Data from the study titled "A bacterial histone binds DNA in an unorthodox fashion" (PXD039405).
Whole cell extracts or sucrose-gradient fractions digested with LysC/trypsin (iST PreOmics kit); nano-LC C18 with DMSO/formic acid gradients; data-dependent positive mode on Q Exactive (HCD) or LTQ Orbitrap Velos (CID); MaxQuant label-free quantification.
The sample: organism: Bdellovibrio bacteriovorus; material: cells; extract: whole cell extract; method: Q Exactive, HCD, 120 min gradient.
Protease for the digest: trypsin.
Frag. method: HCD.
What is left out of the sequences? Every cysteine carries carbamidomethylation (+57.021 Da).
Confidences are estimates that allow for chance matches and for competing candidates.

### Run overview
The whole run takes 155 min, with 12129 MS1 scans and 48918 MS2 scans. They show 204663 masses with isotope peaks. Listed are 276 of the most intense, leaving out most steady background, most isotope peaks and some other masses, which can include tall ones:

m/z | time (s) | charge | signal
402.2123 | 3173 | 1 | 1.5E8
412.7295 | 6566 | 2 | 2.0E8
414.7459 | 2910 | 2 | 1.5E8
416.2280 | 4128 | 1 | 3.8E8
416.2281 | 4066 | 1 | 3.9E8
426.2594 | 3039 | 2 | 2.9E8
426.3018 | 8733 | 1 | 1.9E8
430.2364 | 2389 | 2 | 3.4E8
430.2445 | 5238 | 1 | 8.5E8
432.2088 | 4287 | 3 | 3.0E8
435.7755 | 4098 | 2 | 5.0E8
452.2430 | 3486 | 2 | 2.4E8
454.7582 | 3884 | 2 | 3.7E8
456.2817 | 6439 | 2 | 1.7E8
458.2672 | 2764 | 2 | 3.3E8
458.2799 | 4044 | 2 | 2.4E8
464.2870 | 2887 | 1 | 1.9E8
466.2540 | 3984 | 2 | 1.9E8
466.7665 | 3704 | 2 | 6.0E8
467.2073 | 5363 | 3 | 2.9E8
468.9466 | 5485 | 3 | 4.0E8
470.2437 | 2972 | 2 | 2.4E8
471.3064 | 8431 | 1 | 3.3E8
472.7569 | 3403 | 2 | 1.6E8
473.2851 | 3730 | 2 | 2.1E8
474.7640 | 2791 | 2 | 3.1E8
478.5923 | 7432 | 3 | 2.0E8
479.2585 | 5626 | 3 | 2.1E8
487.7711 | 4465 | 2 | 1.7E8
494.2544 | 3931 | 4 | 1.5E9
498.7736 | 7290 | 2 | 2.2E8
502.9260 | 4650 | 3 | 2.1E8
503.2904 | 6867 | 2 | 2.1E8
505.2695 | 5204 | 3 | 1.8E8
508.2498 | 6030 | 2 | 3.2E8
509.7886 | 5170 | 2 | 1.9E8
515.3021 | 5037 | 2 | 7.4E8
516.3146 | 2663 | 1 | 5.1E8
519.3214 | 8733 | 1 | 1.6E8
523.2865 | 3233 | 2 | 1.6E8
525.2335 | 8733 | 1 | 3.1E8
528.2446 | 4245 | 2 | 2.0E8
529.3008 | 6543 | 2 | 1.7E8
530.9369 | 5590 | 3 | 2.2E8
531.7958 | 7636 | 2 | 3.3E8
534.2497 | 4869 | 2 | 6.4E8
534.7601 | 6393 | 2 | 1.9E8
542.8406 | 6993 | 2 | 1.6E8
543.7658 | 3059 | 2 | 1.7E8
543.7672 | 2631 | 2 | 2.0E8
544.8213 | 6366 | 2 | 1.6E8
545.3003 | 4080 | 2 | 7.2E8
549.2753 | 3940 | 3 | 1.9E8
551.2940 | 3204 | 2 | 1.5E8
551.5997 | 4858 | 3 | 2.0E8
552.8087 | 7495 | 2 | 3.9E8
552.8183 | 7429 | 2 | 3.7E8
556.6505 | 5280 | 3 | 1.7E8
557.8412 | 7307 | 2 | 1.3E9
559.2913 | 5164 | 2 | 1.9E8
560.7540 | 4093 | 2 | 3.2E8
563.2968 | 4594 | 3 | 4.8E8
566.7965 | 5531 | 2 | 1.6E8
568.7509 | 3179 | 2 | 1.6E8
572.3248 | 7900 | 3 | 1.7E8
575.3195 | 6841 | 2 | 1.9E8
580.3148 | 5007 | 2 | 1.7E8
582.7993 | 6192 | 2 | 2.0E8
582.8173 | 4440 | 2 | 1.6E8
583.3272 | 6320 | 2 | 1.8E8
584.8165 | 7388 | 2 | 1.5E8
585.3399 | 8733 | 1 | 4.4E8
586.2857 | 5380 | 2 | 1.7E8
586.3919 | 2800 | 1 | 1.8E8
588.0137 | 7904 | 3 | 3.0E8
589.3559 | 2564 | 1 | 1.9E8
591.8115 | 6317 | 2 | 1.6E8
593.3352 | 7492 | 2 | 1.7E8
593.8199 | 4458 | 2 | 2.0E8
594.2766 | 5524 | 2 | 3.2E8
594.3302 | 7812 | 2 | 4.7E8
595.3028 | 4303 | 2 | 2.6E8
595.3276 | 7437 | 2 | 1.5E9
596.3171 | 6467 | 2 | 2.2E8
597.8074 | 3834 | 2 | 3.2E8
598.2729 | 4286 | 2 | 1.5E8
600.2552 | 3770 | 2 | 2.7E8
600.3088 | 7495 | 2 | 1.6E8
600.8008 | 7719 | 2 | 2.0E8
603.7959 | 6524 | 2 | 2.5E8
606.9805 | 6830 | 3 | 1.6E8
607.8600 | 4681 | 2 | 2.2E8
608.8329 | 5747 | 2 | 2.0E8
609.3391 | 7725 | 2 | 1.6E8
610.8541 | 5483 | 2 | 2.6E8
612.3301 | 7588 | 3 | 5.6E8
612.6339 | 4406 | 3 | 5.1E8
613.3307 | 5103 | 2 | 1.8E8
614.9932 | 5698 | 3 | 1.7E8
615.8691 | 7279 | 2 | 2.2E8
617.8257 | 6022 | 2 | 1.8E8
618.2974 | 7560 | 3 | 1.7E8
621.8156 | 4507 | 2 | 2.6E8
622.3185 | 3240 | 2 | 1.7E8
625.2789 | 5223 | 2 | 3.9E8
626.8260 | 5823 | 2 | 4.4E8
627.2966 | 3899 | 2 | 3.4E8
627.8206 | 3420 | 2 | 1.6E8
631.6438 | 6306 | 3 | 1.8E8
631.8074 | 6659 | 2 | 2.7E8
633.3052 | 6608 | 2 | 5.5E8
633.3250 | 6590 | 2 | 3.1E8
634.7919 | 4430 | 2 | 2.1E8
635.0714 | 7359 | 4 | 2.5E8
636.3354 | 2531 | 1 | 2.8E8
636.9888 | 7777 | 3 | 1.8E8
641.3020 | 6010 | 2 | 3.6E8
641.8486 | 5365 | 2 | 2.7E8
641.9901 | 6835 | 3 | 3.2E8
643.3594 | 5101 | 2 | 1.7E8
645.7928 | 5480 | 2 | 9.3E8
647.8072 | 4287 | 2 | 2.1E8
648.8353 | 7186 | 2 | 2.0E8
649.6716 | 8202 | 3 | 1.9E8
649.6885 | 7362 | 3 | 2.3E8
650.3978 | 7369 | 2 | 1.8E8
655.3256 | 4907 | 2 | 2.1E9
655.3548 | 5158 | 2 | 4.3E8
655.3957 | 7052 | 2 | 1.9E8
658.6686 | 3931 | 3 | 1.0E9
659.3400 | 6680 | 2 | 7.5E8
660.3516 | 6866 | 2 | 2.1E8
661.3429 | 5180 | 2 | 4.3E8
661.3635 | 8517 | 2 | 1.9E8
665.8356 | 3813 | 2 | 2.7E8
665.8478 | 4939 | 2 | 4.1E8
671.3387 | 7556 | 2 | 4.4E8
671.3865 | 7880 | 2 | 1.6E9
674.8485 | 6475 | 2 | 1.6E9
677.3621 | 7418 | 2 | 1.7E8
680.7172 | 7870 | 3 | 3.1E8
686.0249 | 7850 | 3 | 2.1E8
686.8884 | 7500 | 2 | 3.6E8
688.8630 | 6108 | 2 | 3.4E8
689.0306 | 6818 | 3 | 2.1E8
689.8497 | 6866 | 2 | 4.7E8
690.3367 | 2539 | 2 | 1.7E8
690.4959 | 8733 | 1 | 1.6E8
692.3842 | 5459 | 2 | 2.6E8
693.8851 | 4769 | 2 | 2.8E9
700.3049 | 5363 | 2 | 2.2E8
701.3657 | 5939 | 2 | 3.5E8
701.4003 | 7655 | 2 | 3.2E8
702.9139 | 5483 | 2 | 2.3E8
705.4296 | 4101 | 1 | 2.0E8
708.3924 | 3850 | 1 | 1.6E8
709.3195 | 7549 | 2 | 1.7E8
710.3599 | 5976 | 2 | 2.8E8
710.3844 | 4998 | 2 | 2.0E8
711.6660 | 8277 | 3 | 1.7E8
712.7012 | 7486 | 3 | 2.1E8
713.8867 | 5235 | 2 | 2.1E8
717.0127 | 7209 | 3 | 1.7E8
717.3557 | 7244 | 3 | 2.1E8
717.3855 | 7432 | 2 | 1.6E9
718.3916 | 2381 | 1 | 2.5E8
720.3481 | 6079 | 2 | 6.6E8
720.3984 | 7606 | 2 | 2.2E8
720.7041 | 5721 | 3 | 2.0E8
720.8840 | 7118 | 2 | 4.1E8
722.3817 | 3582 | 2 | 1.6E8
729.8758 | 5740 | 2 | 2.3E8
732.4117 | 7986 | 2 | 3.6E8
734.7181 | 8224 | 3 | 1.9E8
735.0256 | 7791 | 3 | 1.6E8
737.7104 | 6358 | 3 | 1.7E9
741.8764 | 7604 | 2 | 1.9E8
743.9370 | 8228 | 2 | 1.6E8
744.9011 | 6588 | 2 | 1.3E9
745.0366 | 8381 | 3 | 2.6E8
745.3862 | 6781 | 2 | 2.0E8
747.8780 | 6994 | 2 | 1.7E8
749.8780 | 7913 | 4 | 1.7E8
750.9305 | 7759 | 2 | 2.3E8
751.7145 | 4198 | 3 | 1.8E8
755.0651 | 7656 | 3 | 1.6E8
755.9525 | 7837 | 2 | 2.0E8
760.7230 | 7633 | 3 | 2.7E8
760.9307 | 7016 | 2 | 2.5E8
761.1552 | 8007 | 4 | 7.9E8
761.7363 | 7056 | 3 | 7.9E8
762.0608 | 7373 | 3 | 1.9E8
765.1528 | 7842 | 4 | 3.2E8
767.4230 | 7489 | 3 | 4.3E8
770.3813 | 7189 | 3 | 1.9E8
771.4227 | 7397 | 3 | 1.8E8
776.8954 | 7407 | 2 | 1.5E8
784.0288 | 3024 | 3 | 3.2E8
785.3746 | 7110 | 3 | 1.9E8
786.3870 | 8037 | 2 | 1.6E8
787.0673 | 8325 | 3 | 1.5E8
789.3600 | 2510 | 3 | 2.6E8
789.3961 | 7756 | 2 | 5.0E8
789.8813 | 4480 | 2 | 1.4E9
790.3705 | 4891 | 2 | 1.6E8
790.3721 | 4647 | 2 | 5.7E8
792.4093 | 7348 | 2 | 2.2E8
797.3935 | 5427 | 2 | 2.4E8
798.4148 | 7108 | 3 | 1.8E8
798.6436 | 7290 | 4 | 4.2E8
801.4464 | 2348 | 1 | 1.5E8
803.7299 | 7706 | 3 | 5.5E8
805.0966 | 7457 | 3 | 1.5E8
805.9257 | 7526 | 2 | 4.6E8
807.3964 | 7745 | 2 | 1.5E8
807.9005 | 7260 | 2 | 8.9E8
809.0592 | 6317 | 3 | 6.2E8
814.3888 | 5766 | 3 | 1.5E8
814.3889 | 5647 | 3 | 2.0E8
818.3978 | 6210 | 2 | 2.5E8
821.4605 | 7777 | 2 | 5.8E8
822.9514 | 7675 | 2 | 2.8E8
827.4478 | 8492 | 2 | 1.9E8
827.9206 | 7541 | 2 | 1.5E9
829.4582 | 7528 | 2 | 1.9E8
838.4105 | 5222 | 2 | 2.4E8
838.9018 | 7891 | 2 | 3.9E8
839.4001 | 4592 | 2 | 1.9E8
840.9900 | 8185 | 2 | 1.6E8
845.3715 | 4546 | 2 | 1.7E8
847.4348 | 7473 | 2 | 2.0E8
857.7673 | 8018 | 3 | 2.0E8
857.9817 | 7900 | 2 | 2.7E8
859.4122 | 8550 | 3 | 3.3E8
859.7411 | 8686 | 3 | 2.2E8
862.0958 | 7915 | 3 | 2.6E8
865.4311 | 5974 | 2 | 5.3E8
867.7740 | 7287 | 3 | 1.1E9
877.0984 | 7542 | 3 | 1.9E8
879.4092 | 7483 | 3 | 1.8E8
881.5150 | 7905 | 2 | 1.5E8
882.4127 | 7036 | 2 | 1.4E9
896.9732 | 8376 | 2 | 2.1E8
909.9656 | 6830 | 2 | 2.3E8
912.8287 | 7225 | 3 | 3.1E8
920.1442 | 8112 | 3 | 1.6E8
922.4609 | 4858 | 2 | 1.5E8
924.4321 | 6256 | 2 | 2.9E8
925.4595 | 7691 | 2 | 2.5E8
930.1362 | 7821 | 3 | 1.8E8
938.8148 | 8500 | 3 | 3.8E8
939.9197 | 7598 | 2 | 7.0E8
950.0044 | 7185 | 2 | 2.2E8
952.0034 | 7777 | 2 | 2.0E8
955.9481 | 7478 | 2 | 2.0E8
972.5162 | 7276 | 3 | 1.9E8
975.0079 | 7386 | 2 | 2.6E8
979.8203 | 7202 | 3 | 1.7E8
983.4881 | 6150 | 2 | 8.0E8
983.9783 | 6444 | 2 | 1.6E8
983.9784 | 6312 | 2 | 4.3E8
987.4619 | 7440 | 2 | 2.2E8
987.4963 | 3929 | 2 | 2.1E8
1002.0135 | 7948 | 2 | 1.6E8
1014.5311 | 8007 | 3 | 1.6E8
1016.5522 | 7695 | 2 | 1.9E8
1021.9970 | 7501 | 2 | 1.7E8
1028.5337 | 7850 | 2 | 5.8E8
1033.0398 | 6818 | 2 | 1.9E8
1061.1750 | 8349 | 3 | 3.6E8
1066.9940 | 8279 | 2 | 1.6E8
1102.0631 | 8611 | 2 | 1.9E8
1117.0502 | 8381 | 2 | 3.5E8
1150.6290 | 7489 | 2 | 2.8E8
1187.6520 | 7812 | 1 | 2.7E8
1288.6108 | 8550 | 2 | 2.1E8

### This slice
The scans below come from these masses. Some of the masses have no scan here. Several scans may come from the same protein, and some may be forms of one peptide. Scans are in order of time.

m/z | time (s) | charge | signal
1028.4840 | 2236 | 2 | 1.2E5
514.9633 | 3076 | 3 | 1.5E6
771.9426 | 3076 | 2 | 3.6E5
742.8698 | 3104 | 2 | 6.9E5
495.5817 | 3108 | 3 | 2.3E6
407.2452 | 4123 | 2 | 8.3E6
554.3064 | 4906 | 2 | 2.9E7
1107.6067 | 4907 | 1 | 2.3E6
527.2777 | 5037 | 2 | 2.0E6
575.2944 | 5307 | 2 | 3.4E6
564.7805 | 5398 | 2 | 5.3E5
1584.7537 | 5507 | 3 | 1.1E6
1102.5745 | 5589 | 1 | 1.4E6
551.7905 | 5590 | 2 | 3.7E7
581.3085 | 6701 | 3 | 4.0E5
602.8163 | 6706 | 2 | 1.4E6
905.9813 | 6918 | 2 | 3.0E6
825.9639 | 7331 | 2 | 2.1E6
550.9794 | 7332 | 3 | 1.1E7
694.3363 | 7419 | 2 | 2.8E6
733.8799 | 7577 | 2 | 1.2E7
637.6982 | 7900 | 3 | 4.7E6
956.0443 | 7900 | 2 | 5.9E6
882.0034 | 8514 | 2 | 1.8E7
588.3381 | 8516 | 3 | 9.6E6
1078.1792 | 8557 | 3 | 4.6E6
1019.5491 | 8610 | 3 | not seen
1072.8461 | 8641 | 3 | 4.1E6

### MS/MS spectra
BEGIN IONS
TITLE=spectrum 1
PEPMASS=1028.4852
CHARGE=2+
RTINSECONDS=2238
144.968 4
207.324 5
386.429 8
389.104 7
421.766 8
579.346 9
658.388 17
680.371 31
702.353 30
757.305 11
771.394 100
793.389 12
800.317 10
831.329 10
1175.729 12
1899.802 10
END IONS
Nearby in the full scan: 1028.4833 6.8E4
Peptide call: no confident match

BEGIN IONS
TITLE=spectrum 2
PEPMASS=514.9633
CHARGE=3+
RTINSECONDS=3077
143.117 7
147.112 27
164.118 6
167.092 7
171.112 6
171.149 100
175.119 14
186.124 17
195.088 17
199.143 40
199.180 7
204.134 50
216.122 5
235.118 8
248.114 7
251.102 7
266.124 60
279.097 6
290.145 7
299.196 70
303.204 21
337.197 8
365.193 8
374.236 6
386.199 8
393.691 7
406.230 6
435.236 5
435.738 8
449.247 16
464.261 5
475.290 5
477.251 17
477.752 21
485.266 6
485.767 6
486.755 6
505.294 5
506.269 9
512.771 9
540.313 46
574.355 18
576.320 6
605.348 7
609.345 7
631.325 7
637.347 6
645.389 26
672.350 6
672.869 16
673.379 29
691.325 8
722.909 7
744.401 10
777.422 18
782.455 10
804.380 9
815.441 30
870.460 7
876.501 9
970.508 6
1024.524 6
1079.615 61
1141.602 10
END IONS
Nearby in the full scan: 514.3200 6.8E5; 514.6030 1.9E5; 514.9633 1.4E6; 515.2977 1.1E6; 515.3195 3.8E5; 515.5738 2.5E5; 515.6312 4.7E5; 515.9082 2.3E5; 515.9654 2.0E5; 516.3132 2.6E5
Peptide call: VVAGHPSIHAVTAVGK
Conf.: secure, 99%
Competing matches: none in contention
Protein: 2-hydroxymuconic semialdehyde dehydrogenase (Bd0581, Q6MQ98)
Annotation: a2+ (171.15) | y11+ (1079.62) | int(AGH) (266.12) | y2+ (204.13) | y11++ (540.31) | b2+ (199.14) | y1+ (147.11) | y7+ (645.39) | y3+ (303.20) | y6+ (574.36) | int(GH) (195.09) | y2-H2O+ (186.12) | y14++ (672.87) | y8+ (782.46) | int(PSIHA) (506.27) | int(VAGH) (365.19) | int(HP) (235.12) | int(GH-CO) (167.09) | int(VA-CO) (143.12) | int(VA) (171.11) | b10++ isotope (485.77) | b10++ (485.27) | b12-H2O++ (576.32) | y4+ (374.24) | y13++ (637.35) | int(HPSI) (435.24) | y5+ (475.29) | b5+ (464.26)

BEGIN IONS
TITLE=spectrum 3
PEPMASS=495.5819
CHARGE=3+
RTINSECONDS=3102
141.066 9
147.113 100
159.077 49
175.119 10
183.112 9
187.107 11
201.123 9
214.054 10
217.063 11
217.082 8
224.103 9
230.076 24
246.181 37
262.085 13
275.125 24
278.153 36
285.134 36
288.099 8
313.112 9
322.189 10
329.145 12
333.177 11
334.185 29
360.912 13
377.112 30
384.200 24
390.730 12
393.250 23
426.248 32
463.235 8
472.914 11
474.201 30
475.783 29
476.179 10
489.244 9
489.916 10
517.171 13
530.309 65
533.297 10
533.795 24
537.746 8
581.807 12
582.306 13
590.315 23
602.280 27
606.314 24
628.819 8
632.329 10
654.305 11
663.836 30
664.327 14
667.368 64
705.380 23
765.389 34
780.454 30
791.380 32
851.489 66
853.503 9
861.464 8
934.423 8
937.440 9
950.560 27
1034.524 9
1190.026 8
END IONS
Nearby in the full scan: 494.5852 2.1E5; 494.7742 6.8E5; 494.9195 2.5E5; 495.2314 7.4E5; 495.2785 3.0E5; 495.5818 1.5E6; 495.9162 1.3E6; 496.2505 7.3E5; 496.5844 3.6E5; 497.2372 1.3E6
Peptide call: GTM(ox)NDVALHHFVK
Conf.: secure, 99%
Competing matches: none in contention
Protein: PilZ domain-containing protein (Bd0760, Q6MPT1)
Annotation: y1+ (147.11) | y7+ (851.49) | y4+ (530.31) | y5+ (667.37) | b2+ (159.08) | y2+ (246.18) | int(HF) (285.13) | y7++ (426.25) | int(M(ox)ND) (377.11) | y11++ (663.84) | y6+ (780.45) | y8++ (475.78) | y5++ (334.19) | y8+ (950.56) | int(ND) (230.08) | int(HH) (275.13) | int(HFV) (384.20) | y10++ (590.32) | y3+ (393.25) | b5-H2O+ (517.17) | y10-NH3++ isotope (582.31) | int(M(ox)N) (262.09) | y6++ (390.73) | int(NDV) (329.15) | y10-NH3++ (581.81) | y9++ (533.30) | int(ALH) (322.19) | int(M(ox)NDV) (476.18) | b2-H2O+ (141.07) | b10-H2O++ (537.75) | b3-H2O+ (288.10)

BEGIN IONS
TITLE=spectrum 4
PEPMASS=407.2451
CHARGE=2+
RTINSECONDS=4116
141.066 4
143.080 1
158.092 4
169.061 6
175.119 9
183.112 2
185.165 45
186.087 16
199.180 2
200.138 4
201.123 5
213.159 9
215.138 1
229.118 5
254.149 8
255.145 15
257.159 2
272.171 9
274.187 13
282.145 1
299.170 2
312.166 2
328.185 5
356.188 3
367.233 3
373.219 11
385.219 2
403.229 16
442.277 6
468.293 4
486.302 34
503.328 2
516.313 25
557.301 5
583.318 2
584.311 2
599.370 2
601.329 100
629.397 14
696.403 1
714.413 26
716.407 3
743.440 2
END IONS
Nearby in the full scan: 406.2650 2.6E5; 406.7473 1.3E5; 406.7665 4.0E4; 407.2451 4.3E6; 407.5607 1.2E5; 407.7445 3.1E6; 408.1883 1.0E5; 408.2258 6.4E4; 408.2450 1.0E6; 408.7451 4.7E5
Peptide call: VLDITPR
Conf.: secure, 99%
Competing matches: none in contention
Protein: PilZ domain-containing protein (Bd0760, Q6MPT1)
Annotation: y5+ (601.33) | a2+ (185.17) | y4+ (486.30) | y6+ (714.41) | y2-NH3+ (255.15) | y3+ (373.22) | y1+ (175.12) | b2+ (213.16) | y2+ (272.17) | b3+ (328.19) | int(LD-CO) (201.12) | int(LD) (229.12) | y1-NH3+ (158.09) | y4-H2O+ (468.29) | y3-NH3+ (356.19) | y5-H2O+ (583.32) | int(IT) (215.14) | y6-H2O+ (696.40)
Probable co-eluting peptide: ANILEVR, charge 2, m/z 407.74; its peaks: b2+ (186.09) | y2+ (274.19) | b3+ (299.17) | y3+ (403.23) | y4+ (516.31) | y5+ (629.40) | y6+ (743.44)

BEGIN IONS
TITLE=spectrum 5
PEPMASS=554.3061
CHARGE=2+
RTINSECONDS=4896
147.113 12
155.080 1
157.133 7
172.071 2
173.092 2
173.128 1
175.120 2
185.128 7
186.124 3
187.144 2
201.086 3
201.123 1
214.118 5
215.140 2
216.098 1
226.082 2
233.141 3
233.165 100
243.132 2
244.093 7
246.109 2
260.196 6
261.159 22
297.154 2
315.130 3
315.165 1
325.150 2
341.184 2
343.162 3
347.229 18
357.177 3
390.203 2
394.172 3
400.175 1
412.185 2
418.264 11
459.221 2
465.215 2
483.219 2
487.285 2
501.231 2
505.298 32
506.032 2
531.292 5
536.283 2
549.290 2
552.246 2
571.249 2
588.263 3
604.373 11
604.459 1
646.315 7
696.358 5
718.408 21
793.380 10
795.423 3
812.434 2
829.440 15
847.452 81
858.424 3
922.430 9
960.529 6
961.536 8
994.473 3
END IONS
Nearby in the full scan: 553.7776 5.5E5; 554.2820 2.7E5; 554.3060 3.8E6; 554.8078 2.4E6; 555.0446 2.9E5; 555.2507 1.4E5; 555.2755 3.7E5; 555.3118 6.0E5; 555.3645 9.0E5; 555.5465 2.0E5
Peptide call: FIENVSASLK
Conf.: secure, 99%
Competing matches: none in contention
Protein: PilZ domain-containing protein (Bd0760, Q6MPT1)
Annotation: a2+ (233.17) | y8+ (847.45) | y5+ (505.30) | b2+ (261.16) | y7+ (718.41) | y3+ (347.23) | y8-H2O+ (829.44) | y1+ (147.11) | y4+ (418.26) | int(EN) (244.09) | y2+ (260.20) | y9+ (960.53) | int(NV) (214.12) | int(NV-CO) (186.12) | int(ENV) (343.16) | int(IEN) (357.18) | b3+ (390.20) | int(ENV-H2O) (325.15) | int(IE-CO) (215.14) | int(EN-H2O) (226.08) | int(IE) (243.13) | y5-H2O+ (487.29) | int(SAS) (246.11) | int(SL) (201.12) | int(EN-CO) (216.10) | int(SL-CO) (173.13)

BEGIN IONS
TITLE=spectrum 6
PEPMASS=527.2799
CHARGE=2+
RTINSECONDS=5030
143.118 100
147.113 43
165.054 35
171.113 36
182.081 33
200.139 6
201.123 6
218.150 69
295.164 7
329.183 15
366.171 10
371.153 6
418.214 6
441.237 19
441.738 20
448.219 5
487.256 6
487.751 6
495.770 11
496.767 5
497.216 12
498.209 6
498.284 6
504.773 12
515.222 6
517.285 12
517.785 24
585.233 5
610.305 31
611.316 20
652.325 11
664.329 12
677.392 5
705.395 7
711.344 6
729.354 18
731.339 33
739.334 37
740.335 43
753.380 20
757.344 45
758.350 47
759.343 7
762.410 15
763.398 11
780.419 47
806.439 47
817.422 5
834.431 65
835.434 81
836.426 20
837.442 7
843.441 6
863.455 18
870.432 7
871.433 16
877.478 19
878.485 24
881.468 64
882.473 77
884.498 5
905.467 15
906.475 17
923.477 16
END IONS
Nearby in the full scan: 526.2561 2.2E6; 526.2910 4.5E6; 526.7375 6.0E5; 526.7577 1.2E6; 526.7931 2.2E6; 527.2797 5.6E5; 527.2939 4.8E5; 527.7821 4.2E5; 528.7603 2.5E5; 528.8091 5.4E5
Peptide call: unidentified

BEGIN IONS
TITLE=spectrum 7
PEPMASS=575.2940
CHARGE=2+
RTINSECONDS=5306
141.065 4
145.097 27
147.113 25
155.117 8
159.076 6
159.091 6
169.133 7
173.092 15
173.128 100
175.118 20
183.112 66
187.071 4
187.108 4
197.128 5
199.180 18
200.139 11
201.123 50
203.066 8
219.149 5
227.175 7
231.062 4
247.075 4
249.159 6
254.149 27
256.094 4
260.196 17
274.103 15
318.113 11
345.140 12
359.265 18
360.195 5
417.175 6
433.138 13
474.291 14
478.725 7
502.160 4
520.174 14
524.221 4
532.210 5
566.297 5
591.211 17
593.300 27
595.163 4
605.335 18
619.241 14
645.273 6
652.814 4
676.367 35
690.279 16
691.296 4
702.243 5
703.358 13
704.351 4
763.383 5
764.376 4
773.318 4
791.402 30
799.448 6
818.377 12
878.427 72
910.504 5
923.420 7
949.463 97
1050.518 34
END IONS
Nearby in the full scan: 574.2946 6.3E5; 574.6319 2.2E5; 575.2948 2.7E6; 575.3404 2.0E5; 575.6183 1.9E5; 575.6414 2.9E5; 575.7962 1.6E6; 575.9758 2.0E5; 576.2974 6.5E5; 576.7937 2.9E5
Peptide call: VTASDAMDVIK
Conf.: secure, 99%
Competing matches: none in contention
Protein: 2-hydroxymuconic semialdehyde dehydrogenase (Bd0581, Q6MQ98)
Annotation: a2+ (173.13) | y9+ (949.46) | y8+ (878.43) | b2-H2O+ (183.11) | b2+ (201.12) | y6+ (676.37) | y10+ (1050.52) | y7+ (791.40) | b3-H2O+ (254.15) | int(TA-CO) (145.10) | y1+ (147.11) | y5+ (605.34) | y3+ (359.27) | y2+ (260.20) | int(TA) (173.09) | int(ASD) (274.10) | y4+ (474.29) | int(DAMD) (433.14) | int(ASDA) (345.14) | int(DAM) (318.11) | int(SD) (203.07) | int(AS) (159.08) | int(ASD-H2O) (256.09) | b8-H2O+ (773.32) | int(MD) (247.08) | int(DA) (187.07) | int(AS-H2O) (141.07)

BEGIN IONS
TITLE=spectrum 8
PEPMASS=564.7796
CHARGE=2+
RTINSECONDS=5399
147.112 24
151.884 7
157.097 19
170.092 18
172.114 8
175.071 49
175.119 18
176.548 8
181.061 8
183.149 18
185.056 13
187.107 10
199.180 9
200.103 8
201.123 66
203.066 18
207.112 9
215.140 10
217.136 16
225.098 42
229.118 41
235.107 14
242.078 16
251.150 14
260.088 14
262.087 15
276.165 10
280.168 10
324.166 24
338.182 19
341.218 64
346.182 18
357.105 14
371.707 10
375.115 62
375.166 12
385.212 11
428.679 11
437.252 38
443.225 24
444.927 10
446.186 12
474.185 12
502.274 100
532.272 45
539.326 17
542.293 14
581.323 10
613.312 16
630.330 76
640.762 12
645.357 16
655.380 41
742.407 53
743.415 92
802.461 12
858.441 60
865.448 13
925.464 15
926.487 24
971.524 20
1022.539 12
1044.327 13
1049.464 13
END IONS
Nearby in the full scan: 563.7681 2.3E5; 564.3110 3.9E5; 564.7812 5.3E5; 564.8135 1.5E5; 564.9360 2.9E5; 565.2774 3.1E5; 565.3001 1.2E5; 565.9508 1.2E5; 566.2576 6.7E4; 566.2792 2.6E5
Peptide call: DSGDVLVSHIS
Conf.: secure, 99%
Competing matches: none in contention
Protein: PilZ domain-containing protein (Bd0760, Q6MPT1)
Annotation: y2-H2O+ (201.12) | b4+ (375.12) | a2+ (175.07) | y6+ (655.38) | int(LVSH) (437.25) | y4+ (443.23) | y9+ (926.49) | int(VSH) (324.17) | y3-H2O+ (338.18) | b2+ (203.07) | b3-H2O+ (242.08) | b4-H2O+ (357.11) | b3+ (260.09) | y5+ (542.29) | b2-H2O+ (185.06) | a5+ (446.19) | b5+ (474.19)

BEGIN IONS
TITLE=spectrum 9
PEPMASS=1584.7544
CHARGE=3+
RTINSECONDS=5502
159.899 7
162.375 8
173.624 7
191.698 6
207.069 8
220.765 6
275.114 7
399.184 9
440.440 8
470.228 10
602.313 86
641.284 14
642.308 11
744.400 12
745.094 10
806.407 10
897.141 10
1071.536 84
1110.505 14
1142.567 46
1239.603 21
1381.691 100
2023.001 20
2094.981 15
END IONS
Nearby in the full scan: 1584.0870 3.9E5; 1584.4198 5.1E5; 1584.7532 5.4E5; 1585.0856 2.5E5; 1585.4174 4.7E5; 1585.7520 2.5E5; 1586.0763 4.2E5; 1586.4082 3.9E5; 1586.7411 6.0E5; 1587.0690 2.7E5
Peptide call: unknown

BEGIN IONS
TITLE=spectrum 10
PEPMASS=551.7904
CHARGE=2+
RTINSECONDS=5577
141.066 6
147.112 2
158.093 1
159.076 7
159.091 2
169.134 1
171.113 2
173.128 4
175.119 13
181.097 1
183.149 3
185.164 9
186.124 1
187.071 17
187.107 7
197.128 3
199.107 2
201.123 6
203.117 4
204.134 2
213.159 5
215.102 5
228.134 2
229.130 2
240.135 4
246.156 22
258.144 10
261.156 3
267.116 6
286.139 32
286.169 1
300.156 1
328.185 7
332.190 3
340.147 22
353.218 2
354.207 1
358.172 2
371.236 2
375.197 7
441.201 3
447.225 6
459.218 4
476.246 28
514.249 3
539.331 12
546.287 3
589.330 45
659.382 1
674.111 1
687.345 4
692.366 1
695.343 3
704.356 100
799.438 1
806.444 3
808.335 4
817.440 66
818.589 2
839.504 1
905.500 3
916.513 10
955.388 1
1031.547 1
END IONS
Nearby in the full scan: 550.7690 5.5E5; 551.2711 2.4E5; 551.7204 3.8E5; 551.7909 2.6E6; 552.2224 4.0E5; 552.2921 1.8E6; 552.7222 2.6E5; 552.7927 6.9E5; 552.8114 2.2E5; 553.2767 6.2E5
Peptide call: ADVLDITEAR
Conf.: secure, 99%
Competing matches: none in contention
Protein: PilZ domain-containing protein (Bd0760, Q6MPT1)
Annotation: y6+ (704.36) | y7+ (817.44) | y5+ (589.33) | b3+ (286.14) | y4+ (476.25) | y2+ (246.16) | b2+ (187.07) | y1+ (175.12) | a3+ (258.14) | y8+ (916.51) | int(VL-CO) (185.16) | int(DV-CO) (187.11) | int(DVL) (328.19) | a2+ (159.08) | y3+ (375.20) | int(DV) (215.10) | int(VL) (213.16) | y4-NH3+ (459.22) | b5+ (514.25) | y3-NH3+ (358.17) | y2-NH3+ (229.13) | y1-NH3+ (158.09)

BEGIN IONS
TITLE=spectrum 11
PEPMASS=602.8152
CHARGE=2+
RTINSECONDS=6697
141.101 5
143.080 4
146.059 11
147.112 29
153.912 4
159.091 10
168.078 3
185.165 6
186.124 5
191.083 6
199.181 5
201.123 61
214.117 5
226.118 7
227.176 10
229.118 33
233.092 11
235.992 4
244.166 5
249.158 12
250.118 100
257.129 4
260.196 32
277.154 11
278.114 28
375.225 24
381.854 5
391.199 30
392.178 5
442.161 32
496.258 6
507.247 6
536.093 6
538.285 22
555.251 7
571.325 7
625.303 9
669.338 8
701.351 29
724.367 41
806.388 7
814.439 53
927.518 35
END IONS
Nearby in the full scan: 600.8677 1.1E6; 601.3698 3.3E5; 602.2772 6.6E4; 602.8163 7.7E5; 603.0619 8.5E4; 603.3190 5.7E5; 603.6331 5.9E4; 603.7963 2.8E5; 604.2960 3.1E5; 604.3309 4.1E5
Peptide call: NYILYYDLK
Conf.: secure, 99%
Competing matches: none in contention
Protein: LPS export ABC transporter permease LptG (Bd2760, Q6MJL5)
Annotation: a2+ (250.12) | int(DL-CO) (201.12) | y6+ (814.44) | y7+ (927.52) | int(DL) (229.12) | y2+ (260.20) | int(YYD) (442.16) | b3+ (391.20) | y5+ (701.35) | y1+ (147.11) | b2+ (278.11) | y3+ (375.23) | y4+ (538.29) | int(YI-CO) (249.16) | int(YI) (277.15) | int(IL) (227.18) | int(IL-CO) (199.18)

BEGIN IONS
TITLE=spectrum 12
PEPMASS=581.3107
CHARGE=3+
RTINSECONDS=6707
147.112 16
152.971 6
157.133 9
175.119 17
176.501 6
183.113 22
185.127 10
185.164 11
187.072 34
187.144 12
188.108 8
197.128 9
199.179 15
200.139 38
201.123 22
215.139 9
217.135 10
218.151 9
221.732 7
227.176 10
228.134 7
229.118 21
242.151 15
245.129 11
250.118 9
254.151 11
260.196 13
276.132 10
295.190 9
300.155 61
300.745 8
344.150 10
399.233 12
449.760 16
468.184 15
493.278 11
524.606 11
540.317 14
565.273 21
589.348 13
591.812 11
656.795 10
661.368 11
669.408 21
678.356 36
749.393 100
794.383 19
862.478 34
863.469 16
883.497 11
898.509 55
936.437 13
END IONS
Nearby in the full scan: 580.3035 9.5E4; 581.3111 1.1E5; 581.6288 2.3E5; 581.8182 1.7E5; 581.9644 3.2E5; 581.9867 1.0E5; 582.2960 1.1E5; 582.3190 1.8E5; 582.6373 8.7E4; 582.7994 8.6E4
Peptide call: no peptide assigned

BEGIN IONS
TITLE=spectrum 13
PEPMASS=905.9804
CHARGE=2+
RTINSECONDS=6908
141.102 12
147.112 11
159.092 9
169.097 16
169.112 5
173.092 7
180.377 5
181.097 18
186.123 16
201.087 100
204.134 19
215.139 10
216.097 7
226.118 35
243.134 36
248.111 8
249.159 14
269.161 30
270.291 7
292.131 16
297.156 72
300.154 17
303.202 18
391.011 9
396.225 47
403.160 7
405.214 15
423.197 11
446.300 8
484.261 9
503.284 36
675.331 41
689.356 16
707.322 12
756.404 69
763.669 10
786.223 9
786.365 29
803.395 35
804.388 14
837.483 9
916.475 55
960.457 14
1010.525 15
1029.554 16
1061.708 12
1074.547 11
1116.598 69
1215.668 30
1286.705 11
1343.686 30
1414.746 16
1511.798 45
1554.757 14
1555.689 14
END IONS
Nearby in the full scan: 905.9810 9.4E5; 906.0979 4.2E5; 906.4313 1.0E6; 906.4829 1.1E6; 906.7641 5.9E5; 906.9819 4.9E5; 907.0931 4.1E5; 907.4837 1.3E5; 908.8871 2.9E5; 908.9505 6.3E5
Peptide call: AEVPAGAVSLLQGDAEVGK
Conf.: secure, 99%
Competing matches: none in contention
Protein: 2-hydroxymuconic semialdehyde dehydrogenase (Bd0581, Q6MQ98)
Annotation: b2+ (201.09) | int(PAGA) (297.16) | y16++ (756.40) | y11+ (1116.60) | y9+ (916.48) | int(PAGAV) (396.23) | y16+ (1511.80) | y7+ (675.33) | y5+ (503.28) | y8+ (803.40) | int(PAG) (226.12) | y12+ (1215.67) | y8-NH3+ (786.37) | y2+ (204.13) | y3+ (303.20) | b3+ (300.15) | y2-H2O+ (186.12) | y10+ (1029.55) | int(PA) (169.10) | y15+ (1414.75) | int(PA-CO) (141.10) | y13+ (1286.71) | y1+ (147.11) | a2+ (173.09)

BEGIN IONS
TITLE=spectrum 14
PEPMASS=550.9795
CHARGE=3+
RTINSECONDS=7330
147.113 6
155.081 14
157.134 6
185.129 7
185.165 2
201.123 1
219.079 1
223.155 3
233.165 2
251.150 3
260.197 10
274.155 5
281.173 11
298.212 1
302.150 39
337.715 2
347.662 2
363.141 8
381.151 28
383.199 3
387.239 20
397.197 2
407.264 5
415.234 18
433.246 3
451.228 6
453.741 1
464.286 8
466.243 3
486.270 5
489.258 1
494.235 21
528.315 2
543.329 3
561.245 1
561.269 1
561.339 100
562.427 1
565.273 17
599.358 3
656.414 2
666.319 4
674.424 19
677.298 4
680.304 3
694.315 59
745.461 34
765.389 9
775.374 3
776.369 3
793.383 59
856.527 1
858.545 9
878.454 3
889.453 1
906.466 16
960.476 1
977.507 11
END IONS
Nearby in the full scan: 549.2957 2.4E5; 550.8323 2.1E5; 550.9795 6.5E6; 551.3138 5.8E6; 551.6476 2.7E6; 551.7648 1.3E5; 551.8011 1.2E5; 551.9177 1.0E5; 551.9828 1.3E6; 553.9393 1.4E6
Peptide call: NEHIAEVLALPGFIK
Conf.: secure, 99%
Competing matches: none in contention
Protein: DUF4286 domain-containing protein (Bd0698, Q6MPZ0)
Annotation: y5+ (561.34) | b7+ (793.38) | b6+ (694.32) | int(PGF) (302.15) | y7+ (745.46) | b3+ (381.15) | b4+ (494.24) | y6+ (674.42) | int(LPGF) (415.23) | b5+ (565.27) | b8+ (906.47) | int(PG) (155.08) | y5++ (281.17) | b9+ (977.51) | y2+ (260.20) | y8+ (858.55) | a7+ (765.39) | b3-H2O+ (363.14) | y4+ (464.29) | int(IA) (185.13) | int(IA-CO) (157.13) | y1+ (147.11) | int(EHIA) (451.23) | y3+ (407.26) | a6+ (666.32) | int(HI) (251.15) | a4+ (466.24) | b7-H2O+ (775.37) | int(HI-CO) (223.16) | b7++ (397.20) | b6++ (347.66) | y6++ (337.72) | b8++ (453.74) | b9-NH3+ (960.48) | int(LAL) (298.21) | b9++ (489.26)

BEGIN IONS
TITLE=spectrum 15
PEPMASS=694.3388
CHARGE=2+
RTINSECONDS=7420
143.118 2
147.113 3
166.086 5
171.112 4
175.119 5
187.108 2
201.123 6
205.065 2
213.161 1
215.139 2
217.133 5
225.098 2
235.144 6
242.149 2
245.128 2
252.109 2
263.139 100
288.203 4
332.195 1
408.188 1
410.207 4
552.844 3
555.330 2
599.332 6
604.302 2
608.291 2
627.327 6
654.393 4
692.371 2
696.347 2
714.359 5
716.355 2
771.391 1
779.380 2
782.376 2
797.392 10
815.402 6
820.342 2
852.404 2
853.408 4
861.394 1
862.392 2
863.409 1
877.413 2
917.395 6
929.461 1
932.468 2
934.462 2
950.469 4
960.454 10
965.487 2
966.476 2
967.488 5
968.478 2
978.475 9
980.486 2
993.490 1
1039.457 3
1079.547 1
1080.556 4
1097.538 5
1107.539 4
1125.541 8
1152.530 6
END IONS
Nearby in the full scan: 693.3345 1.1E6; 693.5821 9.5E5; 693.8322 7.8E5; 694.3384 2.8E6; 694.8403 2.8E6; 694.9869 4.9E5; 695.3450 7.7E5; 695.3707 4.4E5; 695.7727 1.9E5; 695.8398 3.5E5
Peptide call: VYLNHSTYFPF
Conf.: secure, 99%
Competing matches: none in contention
Protein: PilZ domain-containing protein (Bd0760, Q6MPT1)
Annotation: b2+ (263.14) | b8-H2O+ (960.45) | b7-H2O+ (797.39) | b8+ (978.48) | b9+ (1125.54) | b7+ (815.40) | b5+ (627.33) | a5+ (599.33) | a2+ (235.14) | a9+ (1097.54) | y1+ (166.09) | b6+ (714.36) | a8+ (950.47) | y3+ (410.21) | b9-H2O+ (1107.54) | int(NH) (252.11) | b6-H2O+ (696.35) | b2-H2O+ (245.13) | int(HS) (225.10)

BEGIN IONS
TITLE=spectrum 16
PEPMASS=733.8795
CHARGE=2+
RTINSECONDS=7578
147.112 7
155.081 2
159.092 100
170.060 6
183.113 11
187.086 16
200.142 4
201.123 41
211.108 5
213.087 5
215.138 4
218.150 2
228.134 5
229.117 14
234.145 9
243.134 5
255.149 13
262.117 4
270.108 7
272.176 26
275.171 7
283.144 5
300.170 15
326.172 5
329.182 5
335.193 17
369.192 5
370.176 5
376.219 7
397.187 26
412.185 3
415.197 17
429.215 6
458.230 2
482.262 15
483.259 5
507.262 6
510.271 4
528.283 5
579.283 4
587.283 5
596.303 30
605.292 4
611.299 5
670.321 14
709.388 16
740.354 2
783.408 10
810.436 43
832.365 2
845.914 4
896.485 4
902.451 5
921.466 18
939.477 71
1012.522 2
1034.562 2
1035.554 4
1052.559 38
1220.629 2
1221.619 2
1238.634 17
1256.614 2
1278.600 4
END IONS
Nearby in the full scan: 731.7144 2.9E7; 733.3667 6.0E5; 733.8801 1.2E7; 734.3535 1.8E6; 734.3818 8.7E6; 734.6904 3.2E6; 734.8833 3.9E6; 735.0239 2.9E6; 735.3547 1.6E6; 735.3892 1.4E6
Peptide call: EVWLETINFTSK
Conf.: secure, 99%
Competing matches: none in contention
Protein: DUF4286 domain-containing protein (Bd0698, Q6MPZ0)
Annotation: immonium W (159.09) | y8+ (939.48) | y7+ (810.44) | a2+ (201.12) | y9+ (1052.56) | y5+ (596.30) | int(WL-CO) (272.18) | b3-H2O+ (397.19) | y8-H2O+ (921.47) | b3+ (415.20) | y3+ (335.19) | y10+ (1238.63) | y6+ (709.39) | int(WL) (300.17) | y4+ (482.26) | b2+ (229.12) | y2+ (234.15) | y1+ (147.11) | int(WLE) (429.22) | int(LE) (243.13) | int(TIN) (329.18) | b2-H2O+ (211.11) | b4+ (528.28) | int(IN) (228.13) | y5-NH3+ (579.28) | int(TI) (215.14) | b4-H2O+ (510.27) | int(NF) (262.12) | y10-NH3+ (1221.62) | b6-H2O+ (740.35) | y10-H2O+ (1220.63) | y9-H2O+ (1034.56)

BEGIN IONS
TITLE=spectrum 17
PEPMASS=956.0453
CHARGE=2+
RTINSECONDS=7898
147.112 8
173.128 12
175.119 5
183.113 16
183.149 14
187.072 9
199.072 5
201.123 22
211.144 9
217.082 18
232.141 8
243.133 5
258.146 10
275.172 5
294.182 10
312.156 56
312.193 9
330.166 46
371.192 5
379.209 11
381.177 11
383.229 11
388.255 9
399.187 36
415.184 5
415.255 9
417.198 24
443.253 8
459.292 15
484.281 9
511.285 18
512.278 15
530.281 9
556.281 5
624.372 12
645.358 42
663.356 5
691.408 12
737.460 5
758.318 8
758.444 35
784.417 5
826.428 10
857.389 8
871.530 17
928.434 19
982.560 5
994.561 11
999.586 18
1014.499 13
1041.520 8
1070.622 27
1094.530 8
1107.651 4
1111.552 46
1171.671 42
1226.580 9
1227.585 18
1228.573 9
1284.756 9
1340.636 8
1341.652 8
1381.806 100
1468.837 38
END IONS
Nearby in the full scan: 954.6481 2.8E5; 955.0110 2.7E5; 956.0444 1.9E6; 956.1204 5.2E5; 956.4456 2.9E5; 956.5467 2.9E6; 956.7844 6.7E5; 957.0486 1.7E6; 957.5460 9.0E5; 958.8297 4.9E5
Peptide call: ISELSPITAQILGEALQK
Conf.: secure, 99%
Competing matches: none in contention
Protein: 2-hydroxymuconic semialdehyde dehydrogenase (Bd0581, Q6MQ98)
Annotation: y13+ (1381.81) | b3-H2O+ (312.16) | b3+ (330.17) | y6+ (645.36) | y11+ (1171.67) | y14+ (1468.84) | y7+ (758.44) | y10+ (1070.62) | int(SELS) (417.20) | b2+ (201.12) | int(SE) (217.08) | int(PITAQ) (511.29) | y9+ (999.59) | y8+ (871.53) | b2-H2O+ (183.11) | b5-H2O+ (512.28) | y4+ (459.29) | int(PI-CO) (183.15) | int(PITAQI) (624.37) | y13++ (691.41) | a2+ (173.13) | int(PITA) (383.23) | y2-NH3+ (258.15) | int(PIT-H2O) (294.18) | a4+ (415.26) | b5+ (530.28) | y3+ (388.26) | y12+ (1284.76) | int(GE) (187.07) | int(PIT) (312.19) | int(PI) (211.14) | y1+ (147.11) | b4+ (443.25) | y9-NH3+ (982.56) | y2+ (275.17) | int(LGEA) (371.19) | int(SE-H2O) (199.07) | int(EL) (243.13)
Probable co-eluting peptide: VPSTEDLDAIEGIDANDPSTYNGLFGR, charge 3, m/z 956.12; its peaks: y1+ (175.12) | y2+ (232.14) | y3+ (379.21) | y6+ (663.36) | b8+ (857.39) | b9+ (928.43) | y9+ (1014.50) | y10+ (1111.55) | y11+ (1226.58)

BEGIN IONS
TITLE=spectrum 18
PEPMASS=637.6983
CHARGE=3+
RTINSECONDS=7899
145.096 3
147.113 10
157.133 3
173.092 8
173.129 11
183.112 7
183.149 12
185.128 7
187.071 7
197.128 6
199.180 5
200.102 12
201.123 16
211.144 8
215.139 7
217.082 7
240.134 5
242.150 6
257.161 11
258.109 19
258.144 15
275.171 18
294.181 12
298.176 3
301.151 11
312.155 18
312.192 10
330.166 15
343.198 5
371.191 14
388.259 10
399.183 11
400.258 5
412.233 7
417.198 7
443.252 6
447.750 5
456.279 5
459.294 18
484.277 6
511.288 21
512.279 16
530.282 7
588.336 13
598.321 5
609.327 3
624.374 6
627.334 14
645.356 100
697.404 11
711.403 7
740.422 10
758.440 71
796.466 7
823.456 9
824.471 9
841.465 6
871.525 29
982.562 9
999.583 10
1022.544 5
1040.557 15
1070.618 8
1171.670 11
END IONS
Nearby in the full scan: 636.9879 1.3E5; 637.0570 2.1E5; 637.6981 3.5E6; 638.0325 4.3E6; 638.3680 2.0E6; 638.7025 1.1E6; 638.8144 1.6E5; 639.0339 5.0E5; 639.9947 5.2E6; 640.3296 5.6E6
The same neutral mass as scan 17, at another charge and at about the same time. Recurring here: that scan's y3+, y4+, y6+, y7+, y8+, y9+, y10+ and y11+.
Peptide call: ISELSPITAQILGEALQK
Conf.: secure, 99%
Competing matches: none in contention
Protein: 2-hydroxymuconic semialdehyde dehydrogenase (Bd0581, Q6MQ98)
Annotation: y6+ (645.36) | y7+ (758.44) | y8+ (871.53) | int(PITAQ) (511.29) | int(GEA) (258.11) | y2+ (275.17) | y4+ (459.29) | b3-H2O+ (312.16) | b2+ (201.12) | y2-NH3+ (258.14) | b3+ (330.17) | b10+ (1040.56) | int(LGEA) (371.19) | b6+ (627.33) | y5+ (588.34) | int(PI-CO) (183.15) | int(AQ) (200.10) | int(PIT-H2O) (294.18) | int(TAQ) (301.15) | y2-H2O+ (257.16) | y11+ (1171.67) | a2+ (173.13) | b7+ (740.42) | y1+ (147.11) | y3+ (388.26) | y9+ (999.58) | int(PIT) (312.19) | y9-NH3+ (982.56) | b8-H2O+ (823.46) | int(PI) (211.14) | y10+ (1070.62) | int(TA) (173.09) | int(SE) (217.08) | b5+ (530.28) | int(GE) (187.07) | int(SELS) (417.20) | int(IT) (215.14) | int(AL) (185.13) | b2-H2O+ (183.11) | int(QI) (242.15) | b4+ (443.25) | int(PITAQI) (624.37) | int(IT-H2O) (197.13) | b8+ (841.47) | b10-H2O+ (1022.54) | int(AL-CO) (157.13) | b6-H2O+ (609.33) | int(TA-CO) (145.10) | int(LSP) (298.18)

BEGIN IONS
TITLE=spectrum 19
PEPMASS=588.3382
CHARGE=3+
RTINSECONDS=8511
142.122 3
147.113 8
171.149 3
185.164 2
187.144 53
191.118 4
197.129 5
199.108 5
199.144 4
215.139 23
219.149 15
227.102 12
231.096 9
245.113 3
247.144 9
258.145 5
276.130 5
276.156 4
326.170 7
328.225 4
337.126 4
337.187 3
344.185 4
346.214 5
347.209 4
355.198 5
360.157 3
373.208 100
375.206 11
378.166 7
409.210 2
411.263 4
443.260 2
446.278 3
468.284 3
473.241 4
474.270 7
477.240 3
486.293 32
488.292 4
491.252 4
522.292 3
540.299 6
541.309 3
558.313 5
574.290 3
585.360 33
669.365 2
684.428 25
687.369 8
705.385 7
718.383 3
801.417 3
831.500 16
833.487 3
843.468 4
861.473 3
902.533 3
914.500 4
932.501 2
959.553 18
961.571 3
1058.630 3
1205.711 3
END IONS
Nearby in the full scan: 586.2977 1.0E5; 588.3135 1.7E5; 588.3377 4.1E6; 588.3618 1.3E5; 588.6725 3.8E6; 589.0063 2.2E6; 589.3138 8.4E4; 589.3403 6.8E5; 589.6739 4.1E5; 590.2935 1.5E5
Peptide call: TILTEFVGAFVVLPEK
Conf.: secure, 99%
Competing matches: none in contention
Protein: PilZ domain-containing protein (Bd0760, Q6MPT1)
Annotation: y3+ (373.21) | a2+ (187.14) | y5+ (585.36) | y4+ (486.29) | y6+ (684.43) | b2+ (215.14) | y9+ (959.55) | y7+ (831.50) | int(FV-CO) (219.15) | int(PE) (227.10) | int(FVGA) (375.21) | int(FV) (247.14) | int(TE) (231.10) | y1+ (147.11) | b6-H2O+ (687.37) | int(TEF) (378.17) | b6+ (705.39) | b5-H2O+ (540.30) | int(FVV) (346.21) | b2-H2O+ (197.13) | int(PE-CO) (199.11) | y3-H2O+ (355.20) | y2-H2O+ (258.15) | b5+ (558.31) | b9-H2O+ (914.50) | b8-H2O+ (843.47) | b4-H2O+ (411.26) | y2+ (276.16) | int(VV) (199.14) | int(LTEF) (491.25) | b3+ (328.23) | y10+ (1058.63) | y8+ (902.53) | b8+ (861.47) | y4-H2O+ (468.28) | int(VV-CO) (171.15) | y11+ (1205.71) | int(TEF-H2O) (360.16) | b9+ (932.50) | y8-NH3++ (443.26)

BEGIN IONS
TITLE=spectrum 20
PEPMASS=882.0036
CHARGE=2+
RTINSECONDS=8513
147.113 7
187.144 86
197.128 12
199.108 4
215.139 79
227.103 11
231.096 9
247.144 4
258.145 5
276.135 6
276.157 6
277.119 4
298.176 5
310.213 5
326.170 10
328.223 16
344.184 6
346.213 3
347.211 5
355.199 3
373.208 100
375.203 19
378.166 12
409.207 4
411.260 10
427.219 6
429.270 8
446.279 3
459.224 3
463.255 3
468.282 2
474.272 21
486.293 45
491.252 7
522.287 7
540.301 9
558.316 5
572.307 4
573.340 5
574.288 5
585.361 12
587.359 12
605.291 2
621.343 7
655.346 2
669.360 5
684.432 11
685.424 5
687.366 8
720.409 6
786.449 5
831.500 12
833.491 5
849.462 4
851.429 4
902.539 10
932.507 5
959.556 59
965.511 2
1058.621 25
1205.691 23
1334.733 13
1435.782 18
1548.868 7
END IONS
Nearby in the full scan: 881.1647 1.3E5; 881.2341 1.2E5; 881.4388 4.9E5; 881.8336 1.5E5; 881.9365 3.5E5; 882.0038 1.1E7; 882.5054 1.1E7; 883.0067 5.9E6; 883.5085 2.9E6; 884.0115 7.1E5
Same neutral mass as scan 19, at another charge and at about the same time. The peaks in common include scan 19's y4+, y5+, y6+, y7+, y8+, y9+, y10+ and y11+.
Peptide call: TILTEFVGAFVVLPEK
Conf.: secure, 99%
Competing matches: none in contention
Protein: PilZ domain-containing protein (Bd0760, Q6MPT1)
Annotation: y3+ (373.21) | a2+ (187.14) | b2+ (215.14) | y9+ (959.56) | y4+ (486.29) | y10+ (1058.62) | y11+ (1205.69) | int(FVGA) (375.20) | y13+ (1435.78) | b3+ (328.22) | y12+ (1334.73) | y5+ (585.36) | b2-H2O+ (197.13) | int(TEF) (378.17) | y7+ (831.50) | int(PE) (227.10) | y6+ (684.43) | int(LTE-H2O) (326.17) | b4-H2O+ (411.26) | y8+ (902.54) | b5-H2O+ (540.30) | int(TE) (231.10) | b6-H2O+ (687.37) | b4+ (429.27) | int(LTEF) (491.25) | y14+ (1548.87) | y1+ (147.11) | int(LTE) (344.18) | int(GAF) (276.14) | y2+ (276.16) | b5+ (558.32) | y2-H2O+ (258.15) | b7-H2O+ (786.45) | b9+ (932.51) | b3-H2O+ (310.21) | int(PE-CO) (199.11) | int(EF) (277.12) | int(FV) (247.14) | int(FVV) (346.21) | y3-H2O+ (355.20) | y4-H2O+ (468.28)

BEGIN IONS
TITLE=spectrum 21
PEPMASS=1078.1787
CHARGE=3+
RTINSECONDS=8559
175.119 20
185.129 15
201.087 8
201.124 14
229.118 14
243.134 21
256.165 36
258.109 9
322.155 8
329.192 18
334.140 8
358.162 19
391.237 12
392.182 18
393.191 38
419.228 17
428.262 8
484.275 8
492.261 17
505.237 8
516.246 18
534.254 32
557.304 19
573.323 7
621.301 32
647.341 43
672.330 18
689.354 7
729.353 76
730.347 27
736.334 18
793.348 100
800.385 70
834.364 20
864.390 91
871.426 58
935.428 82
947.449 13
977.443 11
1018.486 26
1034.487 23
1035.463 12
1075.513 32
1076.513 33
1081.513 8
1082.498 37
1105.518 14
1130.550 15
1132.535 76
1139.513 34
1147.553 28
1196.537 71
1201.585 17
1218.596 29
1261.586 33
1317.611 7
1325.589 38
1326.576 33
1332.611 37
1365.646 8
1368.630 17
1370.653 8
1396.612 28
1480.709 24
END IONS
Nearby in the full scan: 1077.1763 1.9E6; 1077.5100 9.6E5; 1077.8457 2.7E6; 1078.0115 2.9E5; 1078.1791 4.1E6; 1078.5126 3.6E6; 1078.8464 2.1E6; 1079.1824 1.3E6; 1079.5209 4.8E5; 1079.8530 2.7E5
Peptide call: AALYDISENGLAFDLELAEGGFAAGDEVAM(ox)R selected as M+1
Conf.: secure, 99%
Competing matches: none in contention
Protein: PilZ domain-containing protein (Bd0760, Q6MPT1)
Annotation: y7+ (793.35) | y8+ (864.39) | y9+ (935.43) | y12-CH4SO+ (1132.54) | y7-CH4SO+ (729.35) | y12+ (1196.54) | y8-CH4SO+ (800.39) | y9-CH4SO+ (871.43) | b6+ (647.34) | y13+ (1325.59) | y3+ (393.19) | y14-CH4SO+ (1332.61) | y10+ (1082.50) | b3+ (256.17) | y11+ (1139.51) | y11-CH4SO+ isotope (1076.51) | y13-CH4SO+ (1261.59) | y5+ (621.30) | y11-CH4SO+ (1075.51) | b5+ (534.25) | b12+ (1218.60) | b11+ (1147.55) | y14+ (1396.61) | b14+ (1480.71) | b10+ (1034.49) | int(LE) (243.13) | y1+ (175.12) | int(DLE) (358.16) | y5-CH4SO+ (557.30) | b5-H2O+ (516.25) | y3-CH4SO+ (329.19) | y6+ (736.33) | int(LYD) (392.18) | y6-CH4SO+ (672.33) | y4+ (492.26) | b12-NH3+ (1201.59) | b4+ (419.23) | b11-NH3+ (1130.55) | int(AL) (185.13) | int(DI) (229.12) | int(IS) (201.12) | a4+ (391.24) | b9+ (977.44) | int(AEG) (258.11) | int(AE) (201.09) | b13+ (1365.65) | int(AFD) (334.14) | y2+ (322.16) | y4-CH4SO+ (428.26)

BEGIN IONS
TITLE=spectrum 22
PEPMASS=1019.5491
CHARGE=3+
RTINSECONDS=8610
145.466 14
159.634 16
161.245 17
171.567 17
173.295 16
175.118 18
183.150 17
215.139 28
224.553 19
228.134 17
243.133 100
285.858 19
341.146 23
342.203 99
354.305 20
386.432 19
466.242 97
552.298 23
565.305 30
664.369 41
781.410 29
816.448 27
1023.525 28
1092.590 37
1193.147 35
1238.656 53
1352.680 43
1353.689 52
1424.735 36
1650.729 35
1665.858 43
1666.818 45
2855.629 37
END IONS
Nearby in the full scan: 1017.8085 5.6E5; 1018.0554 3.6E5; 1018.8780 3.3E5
Peptide call: unassigned

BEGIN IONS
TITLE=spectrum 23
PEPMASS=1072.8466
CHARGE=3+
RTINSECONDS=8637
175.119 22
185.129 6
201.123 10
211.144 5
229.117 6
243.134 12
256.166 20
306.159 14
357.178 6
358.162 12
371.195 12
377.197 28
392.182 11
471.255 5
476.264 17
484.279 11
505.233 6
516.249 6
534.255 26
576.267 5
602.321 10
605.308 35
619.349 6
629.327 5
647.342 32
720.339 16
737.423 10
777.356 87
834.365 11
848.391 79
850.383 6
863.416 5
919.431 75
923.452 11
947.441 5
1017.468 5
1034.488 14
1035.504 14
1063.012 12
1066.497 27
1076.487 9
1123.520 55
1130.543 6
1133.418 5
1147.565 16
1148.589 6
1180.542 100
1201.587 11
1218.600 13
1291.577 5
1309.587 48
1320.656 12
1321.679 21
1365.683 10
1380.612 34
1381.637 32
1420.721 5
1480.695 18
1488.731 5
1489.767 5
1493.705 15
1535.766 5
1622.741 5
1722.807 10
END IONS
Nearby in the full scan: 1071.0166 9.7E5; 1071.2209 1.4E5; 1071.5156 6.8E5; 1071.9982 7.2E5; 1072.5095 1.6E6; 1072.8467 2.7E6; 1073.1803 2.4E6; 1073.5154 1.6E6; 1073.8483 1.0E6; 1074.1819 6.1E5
Peptide call: AALYDISENGLAFDLELAEGGFAAGDEVAMR selected as M+1
Conf.: secure, 99%
Competing matches: none in contention
Protein: PilZ domain-containing protein (Bd0760, Q6MPT1)
Annotation: y12+ (1180.54) | y7+ (777.36) | y8+ (848.39) | y9+ (919.43) | y11+ (1123.52) | y13+ (1309.59) | y5+ (605.31) | y14+ (1380.61) | b6+ (647.34) | y3+ (377.20) | y10+ (1066.50) | b5+ (534.26) | y1+ (175.12) | b3+ (256.17) | b14+ (1480.70) | y4+ (476.26) | b11+ (1147.57) | y6+ (720.34) | y15+ (1493.71) | b10+ (1034.49) | y2+ (306.16) | b12+ (1218.60) | int(LAEG) (371.20) | int(LE) (243.13) | int(DLE) (358.16) | b12-NH3+ (1201.59) | int(LYD) (392.18) | int(IS) (201.12) | b16+ (1722.81) | b13+ (1365.68) | int(DI) (229.12) | b11-NH3+ (1130.54) | int(AL) (185.13) | b5-H2O+ (516.25) | int(FDLE) (505.23) | a6+ (619.35) | y16+ (1622.74) | b8+ (863.42) | y13-H2O+ (1291.58) | b6-H2O+ (629.33)

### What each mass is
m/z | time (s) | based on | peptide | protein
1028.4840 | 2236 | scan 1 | unknown | -
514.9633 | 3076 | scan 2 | VVAGHPSIHAVTAVGK | 2-hydroxymuconic semialdehyde dehydrogenase (Q6MQ98)
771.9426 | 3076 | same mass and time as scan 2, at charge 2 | VVAGHPSIHAVTAVGK | 2-hydroxymuconic semialdehyde dehydrogenase (Q6MQ98)
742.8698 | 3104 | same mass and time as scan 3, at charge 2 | GTM(ox)NDVALHHFVK | PilZ domain-containing protein (Q6MPT1)
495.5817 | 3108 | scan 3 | GTM(ox)NDVALHHFVK | PilZ domain-containing protein (Q6MPT1)
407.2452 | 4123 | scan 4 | VLDITPR | PilZ domain-containing protein (Q6MPT1)
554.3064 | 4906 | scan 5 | FIENVSASLK | PilZ domain-containing protein (Q6MPT1)
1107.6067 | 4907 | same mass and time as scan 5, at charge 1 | FIENVSASLK | PilZ domain-containing protein (Q6MPT1)
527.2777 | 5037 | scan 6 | unknown | -
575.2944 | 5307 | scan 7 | VTASDAMDVIK | 2-hydroxymuconic semialdehyde dehydrogenase (Q6MQ98)
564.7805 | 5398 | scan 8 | DSGDVLVSHIS | PilZ domain-containing protein (Q6MPT1)
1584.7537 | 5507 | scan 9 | unknown | -
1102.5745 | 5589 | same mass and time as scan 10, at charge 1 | ADVLDITEAR | PilZ domain-containing protein (Q6MPT1)
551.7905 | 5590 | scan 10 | ADVLDITEAR | PilZ domain-containing protein (Q6MPT1)
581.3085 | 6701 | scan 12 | unknown | -
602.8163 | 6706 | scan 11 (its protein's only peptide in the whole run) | NYILYYDLK | LPS export ABC transporter permease LptG (Q6MJL5) (rests on one peptide)
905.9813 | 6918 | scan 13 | AEVPAGAVSLLQGDAEVGK | 2-hydroxymuconic semialdehyde dehydrogenase (Q6MQ98)
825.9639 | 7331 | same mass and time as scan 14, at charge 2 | NEHIAEVLALPGFIK | DUF4286 domain-containing protein (Q6MPZ0)
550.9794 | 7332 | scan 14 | NEHIAEVLALPGFIK | DUF4286 domain-containing protein (Q6MPZ0)
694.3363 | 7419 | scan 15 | VYLNHSTYFPF | PilZ domain-containing protein (Q6MPT1)
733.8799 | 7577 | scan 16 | EVWLETINFTSK | DUF4286 domain-containing protein (Q6MPZ0)
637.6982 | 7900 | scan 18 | ISELSPITAQILGEALQK | 2-hydroxymuconic semialdehyde dehydrogenase (Q6MQ98)
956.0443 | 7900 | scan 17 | ISELSPITAQILGEALQK | 2-hydroxymuconic semialdehyde dehydrogenase (Q6MQ98)
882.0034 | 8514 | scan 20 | TILTEFVGAFVVLPEK | PilZ domain-containing protein (Q6MPT1)
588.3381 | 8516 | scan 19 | TILTEFVGAFVVLPEK | PilZ domain-containing protein (Q6MPT1)
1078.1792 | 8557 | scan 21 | AALYDISENGLAFDLELAEGGFAAGDEVAM(ox)R selected as M+1 | PilZ domain-containing protein (Q6MPT1)
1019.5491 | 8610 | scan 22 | unknown | -
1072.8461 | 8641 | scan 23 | AALYDISENGLAFDLELAEGGFAAGDEVAMR selected as M+1 | PilZ domain-containing protein (Q6MPT1)

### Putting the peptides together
- Scans 2, 7, 13, 17 and 18: 4 peptides of 2-hydroxymuconic semialdehyde dehydrogenase (Bd0581, Q6MQ98). These scans cover residues 34-44 and 163-215 of its 461 residues.
- Scans 3, 4, 5, 8, 10, 15, 19, 20, 21 and 23: 8 peptides of PilZ domain-containing protein (Bd0760, Q6MPT1). These scans cover residues 4-10, 26-35, 49-64, 69-110, 135-157 and 159-169 of its 169 residues.
- Scans 14 and 16: 2 peptides of DUF4286 domain-containing protein (Bd0698, Q6MPZ0). These scans cover residues 24-38 and 96-107 of its 107 residues.